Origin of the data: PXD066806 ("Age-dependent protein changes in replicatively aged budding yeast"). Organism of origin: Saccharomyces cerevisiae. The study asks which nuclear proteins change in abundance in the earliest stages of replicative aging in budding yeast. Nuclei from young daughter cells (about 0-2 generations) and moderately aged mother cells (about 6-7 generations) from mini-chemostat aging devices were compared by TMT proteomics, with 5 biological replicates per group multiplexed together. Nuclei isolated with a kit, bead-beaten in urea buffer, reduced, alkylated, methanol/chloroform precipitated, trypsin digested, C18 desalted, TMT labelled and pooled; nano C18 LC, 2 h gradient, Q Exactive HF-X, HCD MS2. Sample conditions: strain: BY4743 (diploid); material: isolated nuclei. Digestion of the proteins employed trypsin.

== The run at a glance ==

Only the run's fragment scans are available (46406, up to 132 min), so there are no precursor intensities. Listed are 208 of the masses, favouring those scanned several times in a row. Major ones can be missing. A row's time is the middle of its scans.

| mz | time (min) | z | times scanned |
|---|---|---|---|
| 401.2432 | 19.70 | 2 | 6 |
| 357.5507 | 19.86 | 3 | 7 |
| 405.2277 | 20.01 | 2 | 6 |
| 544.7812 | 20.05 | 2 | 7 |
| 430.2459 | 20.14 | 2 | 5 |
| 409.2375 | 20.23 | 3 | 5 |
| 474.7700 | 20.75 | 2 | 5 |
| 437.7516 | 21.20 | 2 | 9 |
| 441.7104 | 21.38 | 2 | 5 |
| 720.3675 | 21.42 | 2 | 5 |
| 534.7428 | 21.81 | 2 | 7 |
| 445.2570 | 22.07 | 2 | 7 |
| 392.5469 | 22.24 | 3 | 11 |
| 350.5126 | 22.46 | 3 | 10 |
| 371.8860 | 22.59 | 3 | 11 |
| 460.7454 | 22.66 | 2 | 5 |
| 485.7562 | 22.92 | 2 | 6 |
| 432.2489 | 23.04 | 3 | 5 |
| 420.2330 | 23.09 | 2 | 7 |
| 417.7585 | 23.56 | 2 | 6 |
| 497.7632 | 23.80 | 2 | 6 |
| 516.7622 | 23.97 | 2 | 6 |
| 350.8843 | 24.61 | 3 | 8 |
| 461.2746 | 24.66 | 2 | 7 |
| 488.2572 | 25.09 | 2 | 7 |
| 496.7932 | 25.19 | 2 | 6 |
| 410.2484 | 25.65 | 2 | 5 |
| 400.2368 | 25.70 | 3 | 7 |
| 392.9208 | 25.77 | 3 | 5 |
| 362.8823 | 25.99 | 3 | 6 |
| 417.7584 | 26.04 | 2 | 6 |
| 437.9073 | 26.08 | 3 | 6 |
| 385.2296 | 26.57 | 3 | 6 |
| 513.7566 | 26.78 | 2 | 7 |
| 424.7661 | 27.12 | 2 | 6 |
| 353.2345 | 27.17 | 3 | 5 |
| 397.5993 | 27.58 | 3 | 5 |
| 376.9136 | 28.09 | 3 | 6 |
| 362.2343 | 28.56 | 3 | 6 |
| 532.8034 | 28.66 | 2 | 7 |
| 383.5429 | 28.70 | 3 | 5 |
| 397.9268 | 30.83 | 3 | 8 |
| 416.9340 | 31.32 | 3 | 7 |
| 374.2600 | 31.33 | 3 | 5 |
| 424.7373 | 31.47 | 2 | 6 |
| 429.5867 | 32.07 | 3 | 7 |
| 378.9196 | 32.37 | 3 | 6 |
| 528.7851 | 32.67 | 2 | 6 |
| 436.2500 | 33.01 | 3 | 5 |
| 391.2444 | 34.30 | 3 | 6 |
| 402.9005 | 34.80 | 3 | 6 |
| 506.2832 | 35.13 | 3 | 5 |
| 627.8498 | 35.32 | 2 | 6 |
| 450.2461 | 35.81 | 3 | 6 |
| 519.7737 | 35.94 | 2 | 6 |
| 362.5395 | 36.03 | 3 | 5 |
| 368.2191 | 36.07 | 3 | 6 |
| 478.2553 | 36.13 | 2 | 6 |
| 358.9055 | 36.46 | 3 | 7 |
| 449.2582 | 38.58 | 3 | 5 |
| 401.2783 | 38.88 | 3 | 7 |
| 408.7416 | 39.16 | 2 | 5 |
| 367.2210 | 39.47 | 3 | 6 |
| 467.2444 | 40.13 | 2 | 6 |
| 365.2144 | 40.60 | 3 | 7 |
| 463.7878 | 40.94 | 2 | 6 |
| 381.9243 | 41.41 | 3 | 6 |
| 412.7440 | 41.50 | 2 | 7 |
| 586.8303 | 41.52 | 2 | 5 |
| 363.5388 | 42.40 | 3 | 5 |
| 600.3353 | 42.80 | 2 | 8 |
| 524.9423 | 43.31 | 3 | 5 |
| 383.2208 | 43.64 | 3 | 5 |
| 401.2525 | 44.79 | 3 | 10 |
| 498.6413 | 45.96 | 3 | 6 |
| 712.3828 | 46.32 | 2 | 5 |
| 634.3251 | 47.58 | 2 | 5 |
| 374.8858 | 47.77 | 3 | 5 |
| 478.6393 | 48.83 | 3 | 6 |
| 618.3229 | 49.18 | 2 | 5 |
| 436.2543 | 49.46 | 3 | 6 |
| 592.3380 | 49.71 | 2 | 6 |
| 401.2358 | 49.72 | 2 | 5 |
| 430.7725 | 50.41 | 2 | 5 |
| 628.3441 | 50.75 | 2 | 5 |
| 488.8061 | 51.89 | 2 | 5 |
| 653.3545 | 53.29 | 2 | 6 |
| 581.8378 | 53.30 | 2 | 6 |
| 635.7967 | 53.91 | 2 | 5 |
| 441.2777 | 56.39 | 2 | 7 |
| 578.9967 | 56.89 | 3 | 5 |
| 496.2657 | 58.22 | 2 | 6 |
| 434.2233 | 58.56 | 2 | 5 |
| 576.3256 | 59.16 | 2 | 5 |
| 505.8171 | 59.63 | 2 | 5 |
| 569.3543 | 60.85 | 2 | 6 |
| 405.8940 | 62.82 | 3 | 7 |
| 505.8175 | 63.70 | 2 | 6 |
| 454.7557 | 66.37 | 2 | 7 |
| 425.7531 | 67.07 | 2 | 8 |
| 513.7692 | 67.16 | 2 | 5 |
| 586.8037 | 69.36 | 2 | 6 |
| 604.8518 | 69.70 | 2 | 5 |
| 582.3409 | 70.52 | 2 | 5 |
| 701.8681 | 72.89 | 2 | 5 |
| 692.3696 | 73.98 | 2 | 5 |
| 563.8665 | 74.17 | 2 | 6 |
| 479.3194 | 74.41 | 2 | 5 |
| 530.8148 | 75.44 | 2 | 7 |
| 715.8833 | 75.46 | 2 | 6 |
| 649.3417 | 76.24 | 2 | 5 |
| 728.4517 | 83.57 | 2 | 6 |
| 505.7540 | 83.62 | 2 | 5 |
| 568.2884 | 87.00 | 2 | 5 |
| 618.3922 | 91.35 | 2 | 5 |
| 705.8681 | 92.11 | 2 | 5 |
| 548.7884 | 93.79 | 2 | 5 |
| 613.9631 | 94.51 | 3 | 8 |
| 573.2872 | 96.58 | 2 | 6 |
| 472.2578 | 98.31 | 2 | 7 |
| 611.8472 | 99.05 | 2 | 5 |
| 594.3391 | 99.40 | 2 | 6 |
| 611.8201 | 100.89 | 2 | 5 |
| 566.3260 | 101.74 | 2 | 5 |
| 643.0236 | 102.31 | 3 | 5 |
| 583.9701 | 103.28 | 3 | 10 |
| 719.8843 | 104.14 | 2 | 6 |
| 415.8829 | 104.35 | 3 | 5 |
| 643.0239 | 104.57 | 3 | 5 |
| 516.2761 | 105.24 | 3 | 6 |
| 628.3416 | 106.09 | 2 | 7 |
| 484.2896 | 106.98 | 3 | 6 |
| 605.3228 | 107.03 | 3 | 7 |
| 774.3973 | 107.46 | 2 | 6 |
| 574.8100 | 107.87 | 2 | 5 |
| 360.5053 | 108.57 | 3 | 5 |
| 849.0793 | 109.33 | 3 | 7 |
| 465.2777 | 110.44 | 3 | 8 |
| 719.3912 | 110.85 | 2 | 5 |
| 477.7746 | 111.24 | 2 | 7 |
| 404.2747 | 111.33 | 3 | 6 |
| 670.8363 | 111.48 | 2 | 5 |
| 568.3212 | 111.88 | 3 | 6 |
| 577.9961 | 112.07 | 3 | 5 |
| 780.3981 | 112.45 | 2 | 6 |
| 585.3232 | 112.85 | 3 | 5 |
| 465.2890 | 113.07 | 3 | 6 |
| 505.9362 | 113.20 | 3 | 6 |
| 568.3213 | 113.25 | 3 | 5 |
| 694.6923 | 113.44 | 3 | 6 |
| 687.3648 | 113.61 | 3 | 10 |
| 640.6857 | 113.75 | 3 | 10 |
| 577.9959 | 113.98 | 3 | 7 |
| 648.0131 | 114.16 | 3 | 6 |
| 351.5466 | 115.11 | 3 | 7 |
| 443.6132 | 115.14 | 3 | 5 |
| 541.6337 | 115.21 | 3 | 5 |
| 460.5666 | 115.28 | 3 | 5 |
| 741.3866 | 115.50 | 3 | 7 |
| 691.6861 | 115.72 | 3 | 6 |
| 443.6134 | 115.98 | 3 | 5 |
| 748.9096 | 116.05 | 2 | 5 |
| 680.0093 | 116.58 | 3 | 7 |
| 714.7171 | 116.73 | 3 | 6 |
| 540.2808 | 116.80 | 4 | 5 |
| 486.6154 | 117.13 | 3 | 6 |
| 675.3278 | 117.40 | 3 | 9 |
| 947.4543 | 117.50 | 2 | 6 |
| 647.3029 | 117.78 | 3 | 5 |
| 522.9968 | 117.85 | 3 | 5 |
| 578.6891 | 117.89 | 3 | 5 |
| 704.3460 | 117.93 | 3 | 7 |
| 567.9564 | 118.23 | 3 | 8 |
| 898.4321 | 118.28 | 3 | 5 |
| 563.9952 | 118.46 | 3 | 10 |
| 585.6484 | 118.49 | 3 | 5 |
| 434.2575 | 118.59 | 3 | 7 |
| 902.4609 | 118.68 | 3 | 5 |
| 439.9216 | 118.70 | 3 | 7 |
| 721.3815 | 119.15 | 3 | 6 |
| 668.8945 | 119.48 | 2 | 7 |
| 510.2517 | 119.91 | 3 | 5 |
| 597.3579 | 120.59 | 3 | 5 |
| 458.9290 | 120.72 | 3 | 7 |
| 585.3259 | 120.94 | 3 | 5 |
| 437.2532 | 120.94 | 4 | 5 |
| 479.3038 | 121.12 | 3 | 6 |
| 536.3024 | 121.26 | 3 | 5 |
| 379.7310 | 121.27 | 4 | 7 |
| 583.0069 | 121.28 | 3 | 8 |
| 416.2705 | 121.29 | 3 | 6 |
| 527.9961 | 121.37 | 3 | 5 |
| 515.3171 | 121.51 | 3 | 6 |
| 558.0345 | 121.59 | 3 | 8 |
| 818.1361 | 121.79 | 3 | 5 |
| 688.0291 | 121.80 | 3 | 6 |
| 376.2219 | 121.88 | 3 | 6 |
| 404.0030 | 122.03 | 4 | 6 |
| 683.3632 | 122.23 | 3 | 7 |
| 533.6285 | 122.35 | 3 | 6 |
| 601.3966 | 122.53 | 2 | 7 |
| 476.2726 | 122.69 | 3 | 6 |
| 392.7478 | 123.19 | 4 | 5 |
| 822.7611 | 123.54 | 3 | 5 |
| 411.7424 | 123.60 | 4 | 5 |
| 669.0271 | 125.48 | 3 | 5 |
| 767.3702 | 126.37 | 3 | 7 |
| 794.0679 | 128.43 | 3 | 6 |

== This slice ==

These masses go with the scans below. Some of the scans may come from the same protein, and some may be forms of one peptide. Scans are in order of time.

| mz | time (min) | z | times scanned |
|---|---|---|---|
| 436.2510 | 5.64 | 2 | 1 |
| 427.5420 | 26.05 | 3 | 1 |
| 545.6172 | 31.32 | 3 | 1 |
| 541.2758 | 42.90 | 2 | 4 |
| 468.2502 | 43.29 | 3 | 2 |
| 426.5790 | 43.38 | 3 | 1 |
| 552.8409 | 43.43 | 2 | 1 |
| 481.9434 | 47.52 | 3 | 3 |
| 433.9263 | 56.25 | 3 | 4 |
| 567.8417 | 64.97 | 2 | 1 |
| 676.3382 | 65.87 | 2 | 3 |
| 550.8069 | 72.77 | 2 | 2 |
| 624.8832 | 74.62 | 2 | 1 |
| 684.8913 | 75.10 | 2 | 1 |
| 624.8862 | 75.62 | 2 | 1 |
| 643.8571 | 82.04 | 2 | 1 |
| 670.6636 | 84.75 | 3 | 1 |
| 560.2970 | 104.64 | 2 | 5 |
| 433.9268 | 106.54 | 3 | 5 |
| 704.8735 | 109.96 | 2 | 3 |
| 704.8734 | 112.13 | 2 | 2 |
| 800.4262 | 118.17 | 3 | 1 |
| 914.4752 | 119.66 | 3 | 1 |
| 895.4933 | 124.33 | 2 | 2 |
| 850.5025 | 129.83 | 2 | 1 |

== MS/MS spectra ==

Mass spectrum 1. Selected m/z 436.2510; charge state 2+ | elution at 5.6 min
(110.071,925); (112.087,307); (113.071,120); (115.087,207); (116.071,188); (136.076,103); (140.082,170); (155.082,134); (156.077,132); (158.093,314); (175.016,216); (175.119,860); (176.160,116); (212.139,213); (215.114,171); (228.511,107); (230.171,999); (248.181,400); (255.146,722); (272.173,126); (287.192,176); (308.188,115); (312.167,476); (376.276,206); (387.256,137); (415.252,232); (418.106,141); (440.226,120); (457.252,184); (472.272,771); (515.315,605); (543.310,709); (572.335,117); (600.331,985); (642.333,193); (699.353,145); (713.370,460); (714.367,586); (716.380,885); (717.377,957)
First choice: [TMT6plex]-GQGAGPR - 99%
Protein: Elongation factor 3A (YEF3, P16521) (or a close relative)
Peak labels:
(110.071,925) ?; (112.087,307) Imm-R-NH3; (113.071,120) ?; (115.087,207) ?; (116.071,188) ?; (136.076,103) ?; (140.082,170) ?; (155.082,134) ?; (156.077,132) ?; (158.093,314) y1-NH3; (175.016,216) ?; (175.119,860) y1; (176.160,116) ?; (212.139,213) ?; (215.114,171) ?; (228.511,107) ?; (230.171,999) intact tag; (248.181,400) ?; (255.146,722) y2-NH3; (272.173,126) y2; (287.192,176) b1; (308.188,115) ?; (312.167,476) y3-NH3; (376.276,206) ?; (387.256,137) a2; (415.252,232) b2; (418.106,141) ?; (440.226,120) y5-NH3; (457.252,184) y5; (472.272,771) b3; (515.315,605) a4; (543.310,709) b4; (572.335,117) a5; (600.331,985) b5; (642.333,193) ?; (699.353,145) ?; (713.370,460) ?; (714.367,586) ?; (716.380,885) ?; (717.377,957) ?

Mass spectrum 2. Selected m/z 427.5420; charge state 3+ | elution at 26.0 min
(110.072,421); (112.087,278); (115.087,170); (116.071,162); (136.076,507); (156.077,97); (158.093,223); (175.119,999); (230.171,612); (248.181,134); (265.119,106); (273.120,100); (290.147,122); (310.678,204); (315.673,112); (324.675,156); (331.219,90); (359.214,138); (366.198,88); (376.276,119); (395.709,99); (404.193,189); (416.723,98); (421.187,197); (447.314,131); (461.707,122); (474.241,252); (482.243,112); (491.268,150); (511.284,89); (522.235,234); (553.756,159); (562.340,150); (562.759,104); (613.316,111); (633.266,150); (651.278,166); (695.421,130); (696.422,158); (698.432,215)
First choice: [TMT6plex]-EDRETMDR - 99%
Protein: Elongation factor 3A (YEF3, P16521) (or a close relative)
Peak labels:
(110.072,421) ?; (112.087,278) Imm-R-NH3; (115.087,170) ?; (116.071,162) ?; (136.076,507) ?; (156.077,97) ?; (158.093,223) y1-NH3; (175.119,999) y1; (230.171,612) intact tag; (248.181,134) ?; (265.119,106) ?; (273.120,100) y2-NH3; (290.147,122) y2; (310.678,204) ?; (315.673,112) b3++; (324.675,156) ?; (331.219,90) a1; (359.214,138) b1; (366.198,88) ?; (376.276,119) ?; (395.709,99) ?; (404.193,189) y6++; (416.723,98) ?; (421.187,197) y3; (447.314,131) ?; (461.707,122) y7++; (474.241,252) b2; (482.243,112) ?; (491.268,150) ?; (511.284,89) ?; (522.235,234) y4; (553.756,159) b7++; (562.340,150) ?; (562.759,104) ?; (613.316,111) b3-NH3; (633.266,150) y5-H2O; (651.278,166) y5; (695.421,130) ?; (696.422,158) ?; (698.432,215) ?

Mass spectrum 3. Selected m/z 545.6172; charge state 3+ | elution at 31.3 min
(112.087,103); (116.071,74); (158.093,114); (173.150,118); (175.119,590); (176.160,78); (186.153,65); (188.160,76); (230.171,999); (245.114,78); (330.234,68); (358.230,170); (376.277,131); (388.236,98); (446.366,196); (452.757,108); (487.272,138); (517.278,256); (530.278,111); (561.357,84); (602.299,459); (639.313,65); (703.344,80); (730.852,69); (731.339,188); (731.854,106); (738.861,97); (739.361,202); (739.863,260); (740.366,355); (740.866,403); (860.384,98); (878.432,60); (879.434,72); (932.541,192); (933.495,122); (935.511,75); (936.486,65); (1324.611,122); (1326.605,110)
First choice: [TMT6plex]-QEDEENK[TMT6plex]ER - 99%
Protein: Valine amino-acid permease (BAP3, P41815)
Peak labels:
(112.087,103) Imm-R-NH3; (116.071,74) ?; (158.093,114) y1-NH3; (173.150,118) ?; (175.119,590) y1; (176.160,78) ?; (186.153,65) ?; (188.160,76) ?; (230.171,999) intact tag; (245.114,78) ?; (330.234,68) a1; (358.230,170) b1; (376.277,131) ?; (388.236,98) y4++; (446.366,196) ?; (452.757,108) y5++; (487.272,138) b2; (517.278,256) y6++; (530.278,111) ?; (561.357,84) ?; (602.299,459) b3; (639.313,65) y8++; (703.344,80) a4; (730.852,69) ?; (731.339,188) b4; (731.854,106) ?; (738.861,97) ?; (739.361,202) ?; (739.863,260) ?; (740.366,355) ?; (740.866,403) ?; (860.384,98) b5; (878.432,60) ?; (879.434,72) ?; (932.541,192) ?; (933.495,122) ?; (935.511,75) ?; (936.486,65) ?; (1324.611,122) ?; (1326.605,110) ?

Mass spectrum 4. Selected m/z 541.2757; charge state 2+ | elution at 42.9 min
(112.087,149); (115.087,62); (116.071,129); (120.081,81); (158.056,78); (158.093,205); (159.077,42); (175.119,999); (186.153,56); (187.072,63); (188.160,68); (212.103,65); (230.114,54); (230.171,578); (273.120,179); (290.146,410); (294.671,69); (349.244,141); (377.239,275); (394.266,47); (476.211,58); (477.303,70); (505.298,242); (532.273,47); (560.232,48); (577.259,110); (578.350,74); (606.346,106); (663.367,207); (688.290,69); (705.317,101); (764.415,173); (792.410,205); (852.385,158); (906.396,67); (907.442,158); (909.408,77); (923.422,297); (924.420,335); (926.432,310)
First choice: [TMT6plex]-FQTGEDR - 99%
Protein: Elongation factor 3A (YEF3, P16521) (or a close relative)
Peak labels:
(112.087,149) Imm-R-NH3; (115.087,62) ?; (116.071,129) ?; (120.081,81) Imm-F; (158.056,78) ?; (158.093,205) y1-NH3; (159.077,42) int TG; (175.119,999) y1; (186.153,56) ?; (187.072,63) int GE; (188.160,68) ?; (212.103,65) int QT-H2O; (230.114,54) int QT; (230.171,578) intact tag; (273.120,179) y2-NH3; (290.146,410) y2; (294.671,69) ?; (349.244,141) a1; (377.239,275) b1; (394.266,47) ?; (476.211,58) y4; (477.303,70) a2; (505.298,242) b2; (532.273,47) parent-H2O++; (560.232,48) y5-NH3; (577.259,110) y5; (578.350,74) a3; (606.346,106) b3; (663.367,207) b4; (688.290,69) y6-NH3; (705.317,101) y6; (764.415,173) a5; (792.410,205) b5; (852.385,158) ?; (906.396,67) ?; (907.442,158) b6; (909.408,77) ?; (923.422,297) ?; (924.420,335) ?; (926.432,310) ?

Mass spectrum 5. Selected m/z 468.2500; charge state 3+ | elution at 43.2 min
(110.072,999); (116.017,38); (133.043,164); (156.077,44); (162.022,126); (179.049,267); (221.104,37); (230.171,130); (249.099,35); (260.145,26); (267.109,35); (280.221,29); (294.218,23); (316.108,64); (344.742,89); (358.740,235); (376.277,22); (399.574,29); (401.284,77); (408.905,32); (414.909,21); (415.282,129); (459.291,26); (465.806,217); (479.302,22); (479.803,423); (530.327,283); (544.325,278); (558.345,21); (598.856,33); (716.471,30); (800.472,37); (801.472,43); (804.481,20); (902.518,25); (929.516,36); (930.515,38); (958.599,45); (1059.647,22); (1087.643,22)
First choice: [TMT6plex]-K[TMT6plex]EIEEHC[Carbamidomethyl] - 98%
Protein: Elongation factor 3A (YEF3, P16521)
Peak labels:
(110.072,999) Imm-H; (116.017,38) ?; (133.043,164) Imm-C(cam); (156.077,44) ?; (162.022,126) ?; (179.049,267) y1; (221.104,37) ?; (230.171,130) intact tag; (249.099,35) int EH-H2O; (260.145,26) ?; (267.109,35) int EH; (280.221,29) ?; (294.218,23) b1++; (316.108,64) y2; (344.742,89) ?; (358.740,235) b2++; (376.277,22) ?; (399.574,29) ?; (401.284,77) ?; (408.905,32) ?; (414.909,21) ?; (415.282,129) b3++; (459.291,26) ?; (465.806,217) ?; (479.302,22) ?; (479.803,423) b4++; (530.327,283) ?; (544.325,278) b5++; (558.345,21) ?; (598.856,33) ?; (716.471,30) b2; (800.472,37) ?; (801.472,43) ?; (804.481,20) ?; (902.518,25) ?; (929.516,36) ?; (930.515,38) ?; (958.599,45) b4; (1059.647,22) a5; (1087.643,22) b5

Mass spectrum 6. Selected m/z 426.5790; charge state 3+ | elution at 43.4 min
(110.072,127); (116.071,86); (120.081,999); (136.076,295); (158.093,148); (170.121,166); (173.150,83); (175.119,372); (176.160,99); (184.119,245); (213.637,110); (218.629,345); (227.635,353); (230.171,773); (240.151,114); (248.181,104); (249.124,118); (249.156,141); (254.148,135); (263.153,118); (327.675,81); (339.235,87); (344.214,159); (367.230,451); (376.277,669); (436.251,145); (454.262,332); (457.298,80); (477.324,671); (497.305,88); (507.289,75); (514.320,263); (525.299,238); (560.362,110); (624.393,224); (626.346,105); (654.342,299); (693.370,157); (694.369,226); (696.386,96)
First choice: [TMT6plex]-HSAEFTK[TMT6plex] - 99%
Protein: Elongation factor 3A (YEF3, P16521) (or a close relative)
Peak labels:
(110.072,127) Imm-H; (116.071,86) ?; (120.081,999) Imm-F; (136.076,295) ?; (158.093,148) ?; (170.121,166) ?; (173.150,83) ?; (175.119,372) ?; (176.160,99) ?; (184.119,245) b1++; (213.637,110) ?; (218.629,345) b2-H2O++; (227.635,353) b2++; (230.171,773) intact tag; (240.151,114) ?; (248.181,104) ?; (249.124,118) int FT; (249.156,141) ?; (254.148,135) b3-H2O++; (263.153,118) b3++; (327.675,81) b4++; (339.235,87) a1; (344.214,159) ?; (367.230,451) b1; (376.277,669) y1; (436.251,145) b2-H2O; (454.262,332) b2; (457.298,80) ?; (477.324,671) y2; (497.305,88) a3; (507.289,75) b3-H2O; (514.320,263) ?; (525.299,238) b3; (560.362,110) ?; (624.393,224) y3; (626.346,105) a4; (654.342,299) b4; (693.370,157) ?; (694.369,226) ?; (696.386,96) ?

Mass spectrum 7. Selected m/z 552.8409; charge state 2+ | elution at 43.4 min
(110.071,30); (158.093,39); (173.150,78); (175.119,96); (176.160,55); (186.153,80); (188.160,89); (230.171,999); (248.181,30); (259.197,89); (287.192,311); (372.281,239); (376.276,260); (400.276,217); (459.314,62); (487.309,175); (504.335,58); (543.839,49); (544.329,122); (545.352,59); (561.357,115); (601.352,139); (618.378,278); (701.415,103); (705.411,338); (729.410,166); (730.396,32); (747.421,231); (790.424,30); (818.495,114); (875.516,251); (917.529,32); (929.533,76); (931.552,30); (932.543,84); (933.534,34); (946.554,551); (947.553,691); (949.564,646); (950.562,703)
First choice: [TMT6plex]-GLSGGQK[TMT6plex] - 99%
Protein: Elongation factor 3A (YEF3, P16521) (or a close relative)
Peak labels:
(110.071,30) ?; (158.093,39) ?; (173.150,78) ?; (175.119,96) ?; (176.160,55) ?; (186.153,80) ?; (188.160,89) ?; (230.171,999) intact tag; (248.181,30) ?; (259.197,89) a1; (287.192,311) b1; (372.281,239) a2; (376.276,260) y1; (400.276,217) b2; (459.314,62) a3; (487.309,175) b3; (504.335,58) y2; (543.839,49) parent-H2O++; (544.329,122) b4; (545.352,59) ?; (561.357,115) y3; (601.352,139) b5; (618.378,278) y4; (701.415,103) a6; (705.411,338) y5; (729.410,166) b6; (730.396,32) ?; (747.421,231) ?; (790.424,30) ?; (818.495,114) y6; (875.516,251) ?; (917.529,32) ?; (929.533,76) ?; (931.552,30) ?; (932.543,84) ?; (933.534,34) ?; (946.554,551) ?; (947.553,691) ?; (949.564,646) ?; (950.562,703) ?

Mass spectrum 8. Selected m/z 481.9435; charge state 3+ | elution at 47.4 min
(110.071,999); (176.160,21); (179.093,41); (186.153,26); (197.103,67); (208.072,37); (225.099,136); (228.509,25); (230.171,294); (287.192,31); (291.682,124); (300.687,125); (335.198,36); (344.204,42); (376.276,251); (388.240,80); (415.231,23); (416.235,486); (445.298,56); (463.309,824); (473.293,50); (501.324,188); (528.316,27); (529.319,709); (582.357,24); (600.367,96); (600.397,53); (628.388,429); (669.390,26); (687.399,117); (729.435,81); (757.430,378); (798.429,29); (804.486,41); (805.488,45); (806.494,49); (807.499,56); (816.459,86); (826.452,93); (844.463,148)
First choice: [TMT6plex]-GELVESHSK[TMT6plex] - 99%
Protein: Elongation factor 3A (YEF3, P16521)
Peak labels:
(110.071,999) Imm-H; (176.160,21) ?; (179.093,41) ?; (186.153,26) ?; (197.103,67) int SH-CO; (208.072,37) ?; (225.099,136) int SH; (228.509,25) ?; (230.171,294) intact tag; (287.192,31) b1; (291.682,124) y3-H2O++; (300.687,125) y3++; (335.198,36) y4-H2O++; (344.204,42) y4++; (376.276,251) y1; (388.240,80) a2; (415.231,23) ?; (416.235,486) b2; (445.298,56) y2-H2O; (463.309,824) y2; (473.293,50) ?; (501.324,188) a3; (528.316,27) ?; (529.319,709) b3; (582.357,24) y3-H2O; (600.367,96) y3; (600.397,53) a4; (628.388,429) b4; (669.390,26) y4-H2O; (687.399,117) y4; (729.435,81) a5; (757.430,378) b5; (798.429,29) y5-H2O; (804.486,41) ?; (805.488,45) ?; (806.494,49) ?; (807.499,56) ?; (816.459,86) ?; (826.452,93) b6-H2O; (844.463,148) b6

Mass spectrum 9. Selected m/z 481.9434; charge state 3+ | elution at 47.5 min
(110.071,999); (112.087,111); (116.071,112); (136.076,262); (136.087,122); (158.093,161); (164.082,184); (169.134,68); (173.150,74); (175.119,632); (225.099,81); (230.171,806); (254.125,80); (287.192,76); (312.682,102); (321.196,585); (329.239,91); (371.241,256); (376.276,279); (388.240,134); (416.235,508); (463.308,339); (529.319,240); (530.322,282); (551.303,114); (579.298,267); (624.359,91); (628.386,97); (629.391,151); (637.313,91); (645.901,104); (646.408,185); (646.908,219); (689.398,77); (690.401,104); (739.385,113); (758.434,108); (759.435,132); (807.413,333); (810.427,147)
Same precursor as scan 8 and at about the same time. Shared peaks include scan 8's b1, b2, b3, b4, y1 and y2.
First choice: [TMT6plex]-GELVESHSK[TMT6plex] - 99%
Protein: Elongation factor 3A (YEF3, P16521)
Peak labels:
(110.071,999) Imm-H; (112.087,111) ?; (116.071,112) ?; (136.076,262) ?; (136.087,122) ?; (158.093,161) ?; (164.082,184) ?; (169.134,68) ?; (173.150,74) ?; (175.119,632) ?; (225.099,81) ?; (230.171,806) intact tag; (254.125,80) ?; (287.192,76) b1; (312.682,102) ?; (321.196,585) ?; (329.239,91) ?; (371.241,256) ?; (376.276,279) y1; (388.240,134) a2; (416.235,508) b2; (463.308,339) y2; (529.319,240) b3; (530.322,282) ?; (551.303,114) ?; (579.298,267) ?; (624.359,91) ?; (628.386,97) b4; (629.391,151) ?; (637.313,91) ?; (645.901,104) ?; (646.408,185) ?; (646.908,219) ?; (689.398,77) ?; (690.401,104) ?; (739.385,113) ?; (758.434,108) ?; (759.435,132) ?; (807.413,333) ?; (810.427,147) ?

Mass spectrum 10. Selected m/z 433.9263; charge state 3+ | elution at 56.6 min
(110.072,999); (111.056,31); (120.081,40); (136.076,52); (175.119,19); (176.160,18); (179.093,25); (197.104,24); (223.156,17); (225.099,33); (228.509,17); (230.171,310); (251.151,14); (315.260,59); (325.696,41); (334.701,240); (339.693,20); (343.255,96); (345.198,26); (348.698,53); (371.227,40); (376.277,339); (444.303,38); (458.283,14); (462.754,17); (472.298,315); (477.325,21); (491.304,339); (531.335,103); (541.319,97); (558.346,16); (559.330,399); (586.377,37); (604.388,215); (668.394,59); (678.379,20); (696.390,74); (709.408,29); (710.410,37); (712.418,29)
First choice: [TMT6plex]-IESHLDK[TMT6plex] - 99%
Protein: Elongation factor 3A (YEF3, P16521) (or a close relative)
Peak labels:
(110.072,999) Imm-H; (111.056,31) ?; (120.081,40) ?; (136.076,52) ?; (175.119,19) ?; (176.160,18) ?; (179.093,25) ?; (197.104,24) int SH-CO; (223.156,17) int HL-CO; (225.099,33) int SH; (228.509,17) ?; (230.171,310) intact tag; (251.151,14) int HL; (315.260,59) a1; (325.696,41) ?; (334.701,240) ?; (339.693,20) b4-H2O++; (343.255,96) b1; (345.198,26) ?; (348.698,53) b4++; (371.227,40) y4++; (376.277,339) y1; (444.303,38) a2; (458.283,14) ?; (462.754,17) b6++; (472.298,315) b2; (477.325,21) ?; (491.304,339) y2; (531.335,103) a3; (541.319,97) b3-H2O; (558.346,16) ?; (559.330,399) b3; (586.377,37) y3-H2O; (604.388,215) y3; (668.394,59) a4; (678.379,20) b4-H2O; (696.390,74) b4; (709.408,29) ?; (710.410,37) ?; (712.418,29) ?

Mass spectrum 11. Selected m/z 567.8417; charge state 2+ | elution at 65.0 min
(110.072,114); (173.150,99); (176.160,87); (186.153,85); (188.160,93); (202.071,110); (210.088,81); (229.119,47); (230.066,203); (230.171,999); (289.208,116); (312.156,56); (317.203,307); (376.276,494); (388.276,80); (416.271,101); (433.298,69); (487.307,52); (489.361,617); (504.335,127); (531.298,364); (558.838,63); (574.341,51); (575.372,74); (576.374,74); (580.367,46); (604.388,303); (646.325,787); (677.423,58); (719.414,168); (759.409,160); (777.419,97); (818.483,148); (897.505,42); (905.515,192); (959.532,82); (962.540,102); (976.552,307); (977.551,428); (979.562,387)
First choice: not identified

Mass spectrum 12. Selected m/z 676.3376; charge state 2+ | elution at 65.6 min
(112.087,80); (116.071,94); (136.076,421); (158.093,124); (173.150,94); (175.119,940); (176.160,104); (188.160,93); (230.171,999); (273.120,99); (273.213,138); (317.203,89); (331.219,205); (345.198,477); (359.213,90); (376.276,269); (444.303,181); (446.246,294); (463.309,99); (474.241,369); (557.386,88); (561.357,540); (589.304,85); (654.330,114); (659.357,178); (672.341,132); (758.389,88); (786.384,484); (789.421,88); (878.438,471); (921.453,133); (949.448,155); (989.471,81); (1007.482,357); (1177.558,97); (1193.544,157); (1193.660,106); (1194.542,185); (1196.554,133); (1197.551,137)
First choice: [TMT6plex]-DEPTNYLDR - 99%
Protein: Elongation factor 3A (YEF3, P16521) (or a close relative)
Peak labels:
(112.087,80) Imm-R-NH3; (116.071,94) ?; (136.076,421) Imm-Y; (158.093,124) y1-NH3; (173.150,94) ?; (175.119,940) y1; (176.160,104) ?; (188.160,93) ?; (230.171,999) intact tag; (273.120,99) y2-NH3; (273.213,138) ?; (317.203,89) a1; (331.219,205) ?; (345.198,477) b1; (359.213,90) ?; (376.276,269) ?; (444.303,181) ?; (446.246,294) a2; (463.309,99) ?; (474.241,369) b2; (557.386,88) ?; (561.357,540) ?; (589.304,85) ?; (654.330,114) b4-H2O; (659.357,178) ?; (672.341,132) b4; (758.389,88) a5; (786.384,484) b5; (789.421,88) ?; (878.438,471) y7; (921.453,133) a6; (949.448,155) b6; (989.471,81) y8-H2O; (1007.482,357) y8; (1177.558,97) b8; (1193.544,157) ?; (1193.660,106) ?; (1194.542,185) ?; (1196.554,133) ?; (1197.551,137) ?

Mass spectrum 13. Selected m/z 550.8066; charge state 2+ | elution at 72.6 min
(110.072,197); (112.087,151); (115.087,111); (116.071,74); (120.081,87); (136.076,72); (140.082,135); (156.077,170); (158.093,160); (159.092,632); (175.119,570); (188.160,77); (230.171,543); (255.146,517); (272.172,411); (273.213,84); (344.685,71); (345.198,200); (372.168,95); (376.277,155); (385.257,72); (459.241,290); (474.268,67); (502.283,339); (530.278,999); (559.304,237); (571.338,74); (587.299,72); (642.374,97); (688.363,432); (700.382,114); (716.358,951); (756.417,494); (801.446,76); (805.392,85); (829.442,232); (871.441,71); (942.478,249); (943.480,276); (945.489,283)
First choice: [TMT6plex]-DNAWIPR - 50%; or [TMT6plex]-DNAWLPR - 50%
Protein: Elongation factor 3A (YEF3, P16521) (or a close relative)
Peak labels, taking the likeliest candidate:
(110.072,197) ?; (112.087,151) Imm-R-NH3; (115.087,111) ?; (116.071,74) ?; (120.081,87) ?; (136.076,72) ?; (140.082,135) ?; (156.077,170) ?; (158.093,160) y1-NH3; (159.092,632) Imm-W; (175.119,570) y1; (188.160,77) ?; (230.171,543) intact tag; (255.146,517) y2-NH3; (272.172,411) y2; (273.213,84) ?; (344.685,71) ?; (345.198,200) b1; (372.168,95) int NAW; (376.277,155) ?; (385.257,72) y3; (459.241,290) b2; (474.268,67) ?; (502.283,339) a3; (530.278,999) b3; (559.304,237) ?; (571.338,74) y4; (587.299,72) ?; (642.374,97) y5; (688.363,432) a4; (700.382,114) ?; (716.358,951) b4; (756.417,494) y6; (801.446,76) a5; (805.392,85) ?; (829.442,232) b5; (871.441,71) ?; (942.478,249) ?; (943.480,276) ?; (945.489,283) ?

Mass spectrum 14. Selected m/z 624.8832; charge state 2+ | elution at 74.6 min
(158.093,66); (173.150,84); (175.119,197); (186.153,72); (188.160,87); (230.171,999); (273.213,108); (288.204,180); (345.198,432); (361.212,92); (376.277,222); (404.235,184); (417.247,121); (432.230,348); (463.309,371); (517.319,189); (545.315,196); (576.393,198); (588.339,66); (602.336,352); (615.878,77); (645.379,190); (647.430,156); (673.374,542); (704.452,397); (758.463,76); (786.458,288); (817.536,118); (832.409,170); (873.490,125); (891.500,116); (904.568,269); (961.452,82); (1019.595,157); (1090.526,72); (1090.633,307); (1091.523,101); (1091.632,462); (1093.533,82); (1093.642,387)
First choice: [TMT6plex]-DSLGALSK[TMT6plex] - 99%
Protein: Elongation factor 3A (YEF3, P16521) (or a close relative)
Peak labels:
(158.093,66) ?; (173.150,84) ?; (175.119,197) ?; (186.153,72) ?; (188.160,87) ?; (230.171,999) intact tag; (273.213,108) ?; (288.204,180) ?; (345.198,432) b1; (361.212,92) ?; (376.277,222) y1; (404.235,184) a2; (417.247,121) ?; (432.230,348) b2; (463.309,371) y2; (517.319,189) a3; (545.315,196) b3; (576.393,198) y3; (588.339,66) ?; (602.336,352) b4; (615.878,77) parent-H2O++; (645.379,190) a5; (647.430,156) y4; (673.374,542) b5; (704.452,397) y5; (758.463,76) a6; (786.458,288) b6; (817.536,118) y6; (832.409,170) ?; (873.490,125) b7; (891.500,116) ?; (904.568,269) y7; (961.452,82) ?; (1019.595,157) ?; (1090.526,72) ?; (1090.633,307) ?; (1091.523,101) ?; (1091.632,462) ?; (1093.533,82) ?; (1093.642,387) ?

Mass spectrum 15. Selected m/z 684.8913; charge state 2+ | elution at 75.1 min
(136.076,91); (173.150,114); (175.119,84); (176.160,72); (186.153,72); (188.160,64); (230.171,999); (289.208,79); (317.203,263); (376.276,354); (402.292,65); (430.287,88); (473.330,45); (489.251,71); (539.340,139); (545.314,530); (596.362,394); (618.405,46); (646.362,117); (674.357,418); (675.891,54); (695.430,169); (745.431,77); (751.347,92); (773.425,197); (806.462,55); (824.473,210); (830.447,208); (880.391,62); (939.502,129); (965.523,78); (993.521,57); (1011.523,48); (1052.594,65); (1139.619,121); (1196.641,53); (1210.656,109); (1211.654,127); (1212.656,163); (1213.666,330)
First choice: [TMT6plex]-SLDEVGYK[TMT6plex] - 99%
Protein: Valine amino-acid permease (BAP3, P41815)
Peak labels:
(136.076,91) Imm-Y; (173.150,114) ?; (175.119,84) ?; (176.160,72) ?; (186.153,72) ?; (188.160,64) ?; (230.171,999) intact tag; (289.208,79) a1; (317.203,263) b1; (376.276,354) y1; (402.292,65) a2; (430.287,88) b2; (473.330,45) ?; (489.251,71) ?; (539.340,139) y2; (545.314,530) b3; (596.362,394) y3; (618.405,46) ?; (646.362,117) a4; (674.357,418) b4; (675.891,54) parent-H2O++; (695.430,169) y4; (745.431,77) a5; (751.347,92) ?; (773.425,197) b5; (806.462,55) y5-H2O; (824.473,210) y5; (830.447,208) b6; (880.391,62) ?; (939.502,129) y6; (965.523,78) ?; (993.521,57) ?; (1011.523,48) ?; (1052.594,65) y7; (1139.619,121) ?; (1196.641,53) ?; (1210.656,109) ?; (1211.654,127) ?; (1212.656,163) ?; (1213.666,330) ?

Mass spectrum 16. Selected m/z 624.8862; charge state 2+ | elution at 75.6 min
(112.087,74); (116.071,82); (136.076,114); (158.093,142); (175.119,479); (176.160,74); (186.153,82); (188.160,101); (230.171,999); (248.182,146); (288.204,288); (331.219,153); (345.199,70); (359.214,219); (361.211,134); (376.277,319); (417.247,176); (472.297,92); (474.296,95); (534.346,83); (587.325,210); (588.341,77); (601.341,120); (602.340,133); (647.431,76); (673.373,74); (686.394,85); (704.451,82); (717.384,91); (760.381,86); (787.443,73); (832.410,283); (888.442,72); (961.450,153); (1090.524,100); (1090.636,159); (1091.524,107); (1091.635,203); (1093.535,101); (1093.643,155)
The same precursor as scan 14. The peaks in common include that scan's b1, b4, b5, y1, y4 and y5.
First choice: [TMT6plex]-DSLGALSK[TMT6plex] - 90%
Protein: Elongation factor 3A (YEF3, P16521) (or a close relative)
Peak labels:
(112.087,74) ?; (116.071,82) ?; (136.076,114) ?; (158.093,142) ?; (175.119,479) ?; (176.160,74) ?; (186.153,82) ?; (188.160,101) ?; (230.171,999) intact tag; (248.182,146) ?; (288.204,288) ?; (331.219,153) ?; (345.199,70) b1; (359.214,219) ?; (361.211,134) ?; (376.277,319) y1; (417.247,176) ?; (472.297,92) ?; (474.296,95) ?; (534.346,83) ?; (587.325,210) ?; (588.341,77) ?; (601.341,120) ?; (602.340,133) b4; (647.431,76) y4; (673.373,74) b5; (686.394,85) ?; (704.451,82) y5; (717.384,91) ?; (760.381,86) ?; (787.443,73) ?; (832.410,283) ?; (888.442,72) ?; (961.450,153) ?; (1090.524,100) ?; (1090.636,159) ?; (1091.524,107) ?; (1091.635,203) ?; (1093.535,101) ?; (1093.643,155) ?

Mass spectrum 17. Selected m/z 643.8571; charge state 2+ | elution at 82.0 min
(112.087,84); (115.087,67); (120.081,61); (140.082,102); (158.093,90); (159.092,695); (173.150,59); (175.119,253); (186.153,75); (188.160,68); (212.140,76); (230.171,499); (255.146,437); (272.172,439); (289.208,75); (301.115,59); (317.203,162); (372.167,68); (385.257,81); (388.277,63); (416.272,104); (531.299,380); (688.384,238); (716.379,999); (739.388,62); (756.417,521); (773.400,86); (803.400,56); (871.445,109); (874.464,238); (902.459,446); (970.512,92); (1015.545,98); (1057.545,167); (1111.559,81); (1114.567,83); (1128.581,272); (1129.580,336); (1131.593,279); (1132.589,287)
First choice: [TMT6plex]-SVDNAWIPR - 50%; or [TMT6plex]-SVDNAWLPR - 50%
Protein: Elongation factor 3A (YEF3, P16521) (or a close relative)
Peak labels, taking the likeliest candidate:
(112.087,84) Imm-R-NH3; (115.087,67) ?; (120.081,61) ?; (140.082,102) ?; (158.093,90) y1-NH3; (159.092,695) Imm-W; (173.150,59) ?; (175.119,253) y1; (186.153,75) ?; (188.160,68) ?; (212.140,76) ?; (230.171,499) intact tag; (255.146,437) y2-NH3; (272.172,439) y2; (289.208,75) a1; (301.115,59) int DNA; (317.203,162) b1; (372.167,68) int NAW; (385.257,81) y3; (388.277,63) a2; (416.272,104) b2; (531.299,380) b3; (688.384,238) a5; (716.379,999) b5; (739.388,62) y6-NH3; (756.417,521) y6; (773.400,86) ?; (803.400,56) ?; (871.445,109) y7; (874.464,238) a6; (902.459,446) b6; (970.512,92) y8; (1015.545,98) b7; (1057.545,167) ?; (1111.559,81) ?; (1114.567,83) ?; (1128.581,272) ?; (1129.580,336) ?; (1131.593,279) ?; (1132.589,287) ?

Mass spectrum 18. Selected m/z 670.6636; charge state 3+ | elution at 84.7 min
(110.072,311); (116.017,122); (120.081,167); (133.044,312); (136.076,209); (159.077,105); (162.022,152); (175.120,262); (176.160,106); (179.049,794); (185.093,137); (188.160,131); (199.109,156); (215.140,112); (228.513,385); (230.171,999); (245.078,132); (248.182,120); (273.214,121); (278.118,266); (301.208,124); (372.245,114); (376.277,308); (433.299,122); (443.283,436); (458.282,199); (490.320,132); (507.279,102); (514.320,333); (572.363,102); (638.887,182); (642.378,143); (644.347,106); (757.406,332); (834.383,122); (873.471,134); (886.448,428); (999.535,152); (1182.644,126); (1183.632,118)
First choice: no confident match

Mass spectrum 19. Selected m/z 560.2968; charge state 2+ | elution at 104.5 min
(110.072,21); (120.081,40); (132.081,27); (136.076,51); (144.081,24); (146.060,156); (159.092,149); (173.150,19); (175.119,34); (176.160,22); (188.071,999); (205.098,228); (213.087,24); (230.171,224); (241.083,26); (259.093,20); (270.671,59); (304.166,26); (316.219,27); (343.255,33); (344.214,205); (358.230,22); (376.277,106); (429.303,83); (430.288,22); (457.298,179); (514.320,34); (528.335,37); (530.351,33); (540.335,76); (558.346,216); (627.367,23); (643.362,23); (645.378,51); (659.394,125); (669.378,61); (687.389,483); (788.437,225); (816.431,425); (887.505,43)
First choice: [TMT6plex]-NLTEEVW - 99%
Protein: Elongation factor 3A (YEF3, P16521)
Peak labels:
(110.072,21) ?; (120.081,40) ?; (132.081,27) ?; (136.076,51) ?; (144.081,24) ?; (146.060,156) ?; (159.092,149) Imm-W; (173.150,19) ?; (175.119,34) ?; (176.160,22) ?; (188.071,999) ?; (205.098,228) y1; (213.087,24) ?; (230.171,224) intact tag; (241.083,26) int EE-H2O; (259.093,20) int EE; (270.671,59) ?; (304.166,26) y2; (316.219,27) a1; (343.255,33) ?; (344.214,205) b1; (358.230,22) ?; (376.277,106) ?; (429.303,83) a2; (430.288,22) ?; (457.298,179) b2; (514.320,34) ?; (528.335,37) ?; (530.351,33) a3; (540.335,76) b3-H2O; (558.346,216) b3; (627.367,23) ?; (643.362,23) ?; (645.378,51) ?; (659.394,125) a4; (669.378,61) b4-H2O; (687.389,483) b4; (788.437,225) a5; (816.431,425) b5; (887.505,43) ?

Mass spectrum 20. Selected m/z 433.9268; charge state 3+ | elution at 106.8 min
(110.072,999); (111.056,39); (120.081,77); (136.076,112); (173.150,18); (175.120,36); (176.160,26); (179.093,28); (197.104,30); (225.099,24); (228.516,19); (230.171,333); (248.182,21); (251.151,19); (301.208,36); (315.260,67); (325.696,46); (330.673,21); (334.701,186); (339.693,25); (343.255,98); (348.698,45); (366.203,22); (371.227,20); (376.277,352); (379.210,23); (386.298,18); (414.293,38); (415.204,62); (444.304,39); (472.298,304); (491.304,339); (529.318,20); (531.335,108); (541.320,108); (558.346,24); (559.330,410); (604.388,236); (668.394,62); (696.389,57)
The same precursor as scan 10, but 50 min later. Recurring here: scan 10's b2, b3, b4, b4++, y1, y2, y3 and y4++.
First choice: [TMT6plex]-IESHLDK[TMT6plex] - 99%
Protein: Elongation factor 3A (YEF3, P16521) (or a close relative)
Peak labels:
(110.072,999) Imm-H; (111.056,39) ?; (120.081,77) ?; (136.076,112) ?; (173.150,18) ?; (175.120,36) ?; (176.160,26) ?; (179.093,28) ?; (197.104,30) int SH-CO; (225.099,24) int SH; (228.516,19) ?; (230.171,333) intact tag; (248.182,21) ?; (251.151,19) int HL; (301.208,36) ?; (315.260,67) a1; (325.696,46) ?; (330.673,21) ?; (334.701,186) ?; (339.693,25) b4-H2O++; (343.255,98) b1; (348.698,45) b4++; (366.203,22) ?; (371.227,20) y4++; (376.277,352) y1; (379.210,23) ?; (386.298,18) ?; (414.293,38) ?; (415.204,62) ?; (444.304,39) a2; (472.298,304) b2; (491.304,339) y2; (529.318,20) ?; (531.335,108) a3; (541.320,108) b3-H2O; (558.346,24) ?; (559.330,410) b3; (604.388,236) y3; (668.394,62) a4; (696.389,57) b4

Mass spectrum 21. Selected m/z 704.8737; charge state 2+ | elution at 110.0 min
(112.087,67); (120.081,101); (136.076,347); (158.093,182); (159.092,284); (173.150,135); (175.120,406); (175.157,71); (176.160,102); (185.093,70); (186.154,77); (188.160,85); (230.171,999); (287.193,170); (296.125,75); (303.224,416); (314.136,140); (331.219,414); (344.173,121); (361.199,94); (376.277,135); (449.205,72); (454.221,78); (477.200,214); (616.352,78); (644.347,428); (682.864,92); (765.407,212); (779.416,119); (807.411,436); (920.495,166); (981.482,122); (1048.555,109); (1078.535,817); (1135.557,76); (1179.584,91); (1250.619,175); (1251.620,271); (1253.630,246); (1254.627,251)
First choice: [TMT6plex]-TPSEYIQWR - 99%
Protein: Elongation factor 3A (YEF3, P16521) (or a close relative)
Peak labels:
(112.087,67) Imm-R-NH3; (120.081,101) ?; (136.076,347) Imm-Y; (158.093,182) y1-NH3; (159.092,284) Imm-W; (173.150,135) ?; (175.120,406) y1; (175.157,71) ?; (176.160,102) ?; (185.093,70) int PS; (186.154,77) ?; (188.160,85) ?; (230.171,999) intact tag; (287.193,170) ?; (296.125,75) int PSE-H2O; (303.224,416) a1; (314.136,140) int PSE; (331.219,414) b1; (344.173,121) y2-NH3; (361.199,94) y2; (376.277,135) ?; (449.205,72) ?; (454.221,78) ?; (477.200,214) int PSEY; (616.352,78) a4; (644.347,428) b4; (682.864,92) ?; (765.407,212) y5; (779.416,119) a5; (807.411,436) b5; (920.495,166) b6; (981.482,122) y7; (1048.555,109) b7; (1078.535,817) y8; (1135.557,76) ?; (1179.584,91) ?; (1250.619,175) ?; (1251.620,271) ?; (1253.630,246) ?; (1254.627,251) ?

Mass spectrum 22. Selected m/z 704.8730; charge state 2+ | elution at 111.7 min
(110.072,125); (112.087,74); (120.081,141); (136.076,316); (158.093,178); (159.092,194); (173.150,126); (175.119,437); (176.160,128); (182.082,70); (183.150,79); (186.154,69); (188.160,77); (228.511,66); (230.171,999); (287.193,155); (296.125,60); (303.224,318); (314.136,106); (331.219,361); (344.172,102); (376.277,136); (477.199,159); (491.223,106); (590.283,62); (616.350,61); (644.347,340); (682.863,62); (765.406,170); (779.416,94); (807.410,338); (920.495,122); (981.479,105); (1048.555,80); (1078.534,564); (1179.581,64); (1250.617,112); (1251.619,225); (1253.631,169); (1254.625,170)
The same precursor as scan 21, but 2 min later. Recurring here: scan 21's b4, b5, b6, b7, y1, y5, y7 and y8.
First choice: [TMT6plex]-TPSEYIQWR - 99%
Protein: Elongation factor 3A (YEF3, P16521) (or a close relative)
Peak labels:
(110.072,125) ?; (112.087,74) Imm-R-NH3; (120.081,141) ?; (136.076,316) Imm-Y; (158.093,178) y1-NH3; (159.092,194) Imm-W; (173.150,126) ?; (175.119,437) y1; (176.160,128) ?; (182.082,70) ?; (183.150,79) ?; (186.154,69) ?; (188.160,77) ?; (228.511,66) ?; (230.171,999) intact tag; (287.193,155) ?; (296.125,60) int PSE-H2O; (303.224,318) a1; (314.136,106) int PSE; (331.219,361) b1; (344.172,102) y2-NH3; (376.277,136) ?; (477.199,159) int PSEY; (491.223,106) ?; (590.283,62) int PSEYI; (616.350,61) a4; (644.347,340) b4; (682.863,62) ?; (765.406,170) y5; (779.416,94) a5; (807.410,338) b5; (920.495,122) b6; (981.479,105) y7; (1048.555,80) b7; (1078.534,564) y8; (1179.581,64) ?; (1250.617,112) ?; (1251.619,225) ?; (1253.631,169) ?; (1254.625,170) ?

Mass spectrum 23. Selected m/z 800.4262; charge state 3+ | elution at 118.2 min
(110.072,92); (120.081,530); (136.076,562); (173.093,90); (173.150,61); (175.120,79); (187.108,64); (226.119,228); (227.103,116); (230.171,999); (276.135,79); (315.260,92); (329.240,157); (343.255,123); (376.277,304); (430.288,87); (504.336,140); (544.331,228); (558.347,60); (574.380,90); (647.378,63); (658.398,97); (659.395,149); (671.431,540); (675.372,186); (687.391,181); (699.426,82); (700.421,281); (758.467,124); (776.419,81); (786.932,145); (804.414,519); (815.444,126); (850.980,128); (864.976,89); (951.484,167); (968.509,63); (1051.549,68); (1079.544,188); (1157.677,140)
First choice: [TMT6plex]-VTNMEFQYPGTSK[TMT6plex]PQIT - 99%
Protein: Elongation factor 3A (YEF3, P16521)
Peak labels:
(110.072,92) ?; (120.081,530) Imm-F; (136.076,562) Imm-Y; (173.093,90) ?; (173.150,61) ?; (175.120,79) ?; (187.108,64) ?; (226.119,228) ?; (227.103,116) ?; (230.171,999) intact tag; (276.135,79) ?; (315.260,92) ?; (329.240,157) b1; (343.255,123) ?; (376.277,304) ?; (430.288,87) b2; (504.336,140) ?; (544.331,228) b3; (558.347,60) ?; (574.380,90) ?; (647.378,63) a4; (658.398,97) ?; (659.395,149) ?; (671.431,540) ?; (675.372,186) b4; (687.391,181) ?; (699.426,82) ?; (700.421,281) int PGTSK[TMT6plex]; (758.467,124) ?; (776.419,81) a5; (786.932,145) ?; (804.414,519) b5; (815.444,126) ?; (850.980,128) ?; (864.976,89) ?; (951.484,167) b6; (968.509,63) ?; (1051.549,68) a7; (1079.544,188) b7; (1157.677,140) y9

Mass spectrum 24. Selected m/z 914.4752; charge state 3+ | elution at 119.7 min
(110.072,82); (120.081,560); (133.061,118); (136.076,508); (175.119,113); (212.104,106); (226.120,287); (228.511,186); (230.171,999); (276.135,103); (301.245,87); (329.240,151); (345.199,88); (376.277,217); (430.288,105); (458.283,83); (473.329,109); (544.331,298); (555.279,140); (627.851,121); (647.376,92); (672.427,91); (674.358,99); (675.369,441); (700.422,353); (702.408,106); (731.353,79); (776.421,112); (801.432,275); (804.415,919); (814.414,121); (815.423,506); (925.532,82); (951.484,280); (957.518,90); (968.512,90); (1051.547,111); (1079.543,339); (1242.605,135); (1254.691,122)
Compared with scan 23, the neutral mass is about 342.15 Da heavier. The peaks in common include that scan's b1, b2, b3, b4, b5, b6 and b7.
First choice: [TMT6plex]-VTNMEFQYPGTSK[TMT6plex]PQITDIN - 90%
Protein: Elongation factor 3A (YEF3, P16521)
Peak labels:
(110.072,82) ?; (120.081,560) Imm-F; (133.061,118) y1; (136.076,508) Imm-Y; (175.119,113) ?; (212.104,106) ?; (226.120,287) int PQ; (228.511,186) ?; (230.171,999) intact tag; (276.135,103) int FQ; (301.245,87) a1; (329.240,151) b1; (345.199,88) ?; (376.277,217) ?; (430.288,105) b2; (458.283,83) ?; (473.329,109) ?; (544.331,298) b3; (555.279,140) int PQITD; (627.851,121) ?; (647.376,92) a4; (672.427,91) ?; (674.358,99) ?; (675.369,441) b4; (700.422,353) int PGTSK[TMT6plex]; (702.408,106) ?; (731.353,79) ?; (776.421,112) a5; (801.432,275) ?; (804.415,919) b5; (814.414,121) ?; (815.423,506) ?; (925.532,82) ?; (951.484,280) b6; (957.518,90) ?; (968.512,90) ?; (1051.547,111) a7; (1079.543,339) b7; (1242.605,135) b8; (1254.691,122) ?

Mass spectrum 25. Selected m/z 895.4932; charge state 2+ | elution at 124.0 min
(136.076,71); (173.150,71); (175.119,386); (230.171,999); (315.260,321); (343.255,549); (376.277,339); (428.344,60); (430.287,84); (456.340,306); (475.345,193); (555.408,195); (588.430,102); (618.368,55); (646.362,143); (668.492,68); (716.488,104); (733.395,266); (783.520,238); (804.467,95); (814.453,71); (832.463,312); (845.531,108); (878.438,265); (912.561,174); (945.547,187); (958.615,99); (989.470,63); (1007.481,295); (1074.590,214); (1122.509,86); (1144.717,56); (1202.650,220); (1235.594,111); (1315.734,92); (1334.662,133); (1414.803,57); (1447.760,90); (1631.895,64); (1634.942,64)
Compared with scan 12, this peptide measures about 438.31 Da heavier. Recurring here: scan 12's y1, y7 and y8. Moved by the same mass: that scan's b1 to 783.520 (b5 here), b2 to 912.561 (b6 here).
First choice: [TMT6plex]-LIVLDEPTNYLDR - 70%; or [TMT6plex]-LLVLDEPTNYLDR - 25%
Protein: Elongation factor 3A (YEF3, P16521) (or a close relative)
Peak labels, taking the likeliest candidate:
(136.076,71) Imm-Y; (173.150,71) ?; (175.119,386) y1; (230.171,999) intact tag; (315.260,321) a1; (343.255,549) b1; (376.277,339) ?; (428.344,60) a2; (430.287,84) ?; (456.340,306) b2; (475.345,193) ?; (555.408,195) b3; (588.430,102) ?; (618.368,55) ?; (646.362,143) ?; (668.492,68) b4; (716.488,104) ?; (733.395,266) ?; (783.520,238) b5; (804.467,95) ?; (814.453,71) ?; (832.463,312) ?; (845.531,108) ?; (878.438,265) y7; (912.561,174) b6; (945.547,187) ?; (958.615,99) ?; (989.470,63) y8-H2O; (1007.481,295) y8; (1074.590,214) ?; (1122.509,86) y9; (1144.717,56) ?; (1202.650,220) ?; (1235.594,111) y10; (1315.734,92) ?; (1334.662,133) y11; (1414.803,57) ?; (1447.760,90) ?; (1631.895,64) ?; (1634.942,64) ?

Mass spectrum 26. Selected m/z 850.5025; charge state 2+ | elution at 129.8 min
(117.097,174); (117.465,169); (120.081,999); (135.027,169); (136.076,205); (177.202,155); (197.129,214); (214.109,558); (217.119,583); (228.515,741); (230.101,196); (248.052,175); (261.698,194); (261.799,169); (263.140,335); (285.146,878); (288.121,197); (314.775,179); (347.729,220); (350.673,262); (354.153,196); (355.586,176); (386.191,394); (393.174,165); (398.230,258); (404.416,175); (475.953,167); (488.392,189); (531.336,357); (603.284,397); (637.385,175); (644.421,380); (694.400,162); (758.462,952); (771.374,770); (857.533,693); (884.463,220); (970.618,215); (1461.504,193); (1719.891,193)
First choice: [TMT6plex]-STLINVLTGELLPT - 80%; or something unlisted - 20%
Protein: Elongation factor 3A (YEF3, P16521) (or a close relative), if the peptide is right
Peak labels:
(117.097,174) ?; (117.465,169) ?; (120.081,999) ?; (135.027,169) ?; (136.076,205) ?; (177.202,155) ?; (197.129,214) ?; (214.109,558) ?; (217.119,583) y2; (228.515,741) ?; (230.101,196) ?; (248.052,175) ?; (261.698,194) ?; (261.799,169) ?; (263.140,335) ?; (285.146,878) ?; (288.121,197) int TGE; (314.775,179) ?; (347.729,220) ?; (350.673,262) ?; (354.153,196) ?; (355.586,176) ?; (386.191,394) ?; (393.174,165) ?; (398.230,258) ?; (404.416,175) ?; (475.953,167) ?; (488.392,189) ?; (531.336,357) b3; (603.284,397) ?; (637.385,175) ?; (644.421,380) b4; (694.400,162) ?; (758.462,952) b5; (771.374,770) ?; (857.533,693) b6; (884.463,220) ?; (970.618,215) b7; (1461.504,193) ?; (1719.891,193) ?

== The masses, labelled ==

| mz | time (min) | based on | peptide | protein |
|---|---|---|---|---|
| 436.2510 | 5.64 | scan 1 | [TMT6plex]-GQGAGPR | YEF3 (or a close relative) |
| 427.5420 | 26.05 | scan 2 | [TMT6plex]-EDRETMDR | YEF3 (or a close relative) |
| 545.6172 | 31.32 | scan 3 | [TMT6plex]-QEDEENK[TMT6plex]ER | BAP3 |
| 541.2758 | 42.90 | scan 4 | [TMT6plex]-FQTGEDR | YEF3 (or a close relative) |
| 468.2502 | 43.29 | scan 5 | [TMT6plex]-K[TMT6plex]EIEEHC[Carbamidomethyl] | YEF3 |
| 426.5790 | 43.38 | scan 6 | [TMT6plex]-HSAEFTK[TMT6plex] | YEF3 (or a close relative) |
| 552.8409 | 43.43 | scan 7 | [TMT6plex]-GLSGGQK[TMT6plex] | YEF3 (or a close relative) |
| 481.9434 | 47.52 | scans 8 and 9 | [TMT6plex]-GELVESHSK[TMT6plex] | YEF3 |
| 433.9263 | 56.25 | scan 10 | [TMT6plex]-IESHLDK[TMT6plex] | YEF3 (or a close relative) |
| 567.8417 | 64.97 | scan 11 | not assigned | - |
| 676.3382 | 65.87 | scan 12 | [TMT6plex]-DEPTNYLDR | YEF3 (or a close relative) |
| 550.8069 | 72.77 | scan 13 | [TMT6plex]-DNAWIPR (I or L uncertain) | YEF3 (or a close relative) |
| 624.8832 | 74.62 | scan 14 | [TMT6plex]-DSLGALSK[TMT6plex] | YEF3 (or a close relative) |
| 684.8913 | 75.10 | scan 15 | [TMT6plex]-SLDEVGYK[TMT6plex] | BAP3 |
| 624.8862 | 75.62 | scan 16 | [TMT6plex]-DSLGALSK[TMT6plex] | YEF3 (or a close relative) |
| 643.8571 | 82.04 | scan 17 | [TMT6plex]-SVDNAWIPR (I or L uncertain) | YEF3 (or a close relative) |
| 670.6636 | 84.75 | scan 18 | not assigned | - |
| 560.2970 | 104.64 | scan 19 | [TMT6plex]-NLTEEVW | YEF3 |
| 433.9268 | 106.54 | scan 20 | [TMT6plex]-IESHLDK[TMT6plex] | YEF3 (or a close relative) |
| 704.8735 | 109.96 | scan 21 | [TMT6plex]-TPSEYIQWR | YEF3 (or a close relative) |
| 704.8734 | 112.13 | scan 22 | [TMT6plex]-TPSEYIQWR | YEF3 (or a close relative) |
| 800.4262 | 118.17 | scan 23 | [TMT6plex]-VTNMEFQYPGTSK[TMT6plex]PQIT | YEF3 |
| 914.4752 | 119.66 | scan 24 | [TMT6plex]-VTNMEFQYPGTSK[TMT6plex]PQITDIN | YEF3 |
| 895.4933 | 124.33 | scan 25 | [TMT6plex]-LIVLDEPTNYLDR (I or L uncertain) | YEF3 (or a close relative) |
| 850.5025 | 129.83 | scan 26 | [TMT6plex]-STLINVLTGELLPT (uncertain) | YEF3 (or a close relative), if the peptide is right |

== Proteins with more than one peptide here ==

- Scans 1, 2, 4, 5, 6, 7, 8, 9, 10, 12, 13, 14, 16, 17, 19, 20, 21, 22, 23, 24 and 25: 17 peptides of Elongation factor 3A (YEF3, P16521). These scans cover residues 669-688, 744-771, 834-851, 873-879, 896-902, 917-937, 951-964 and 981-987 of its 1044 residues. 12 of the peptides could also come from a close relative. Scan 26 may belong here too.
- Scans 3 and 15: 2 peptides of Valine amino-acid permease (BAP3, P41815). These scans cover residues 484-491 and 581-589 of its 604 residues.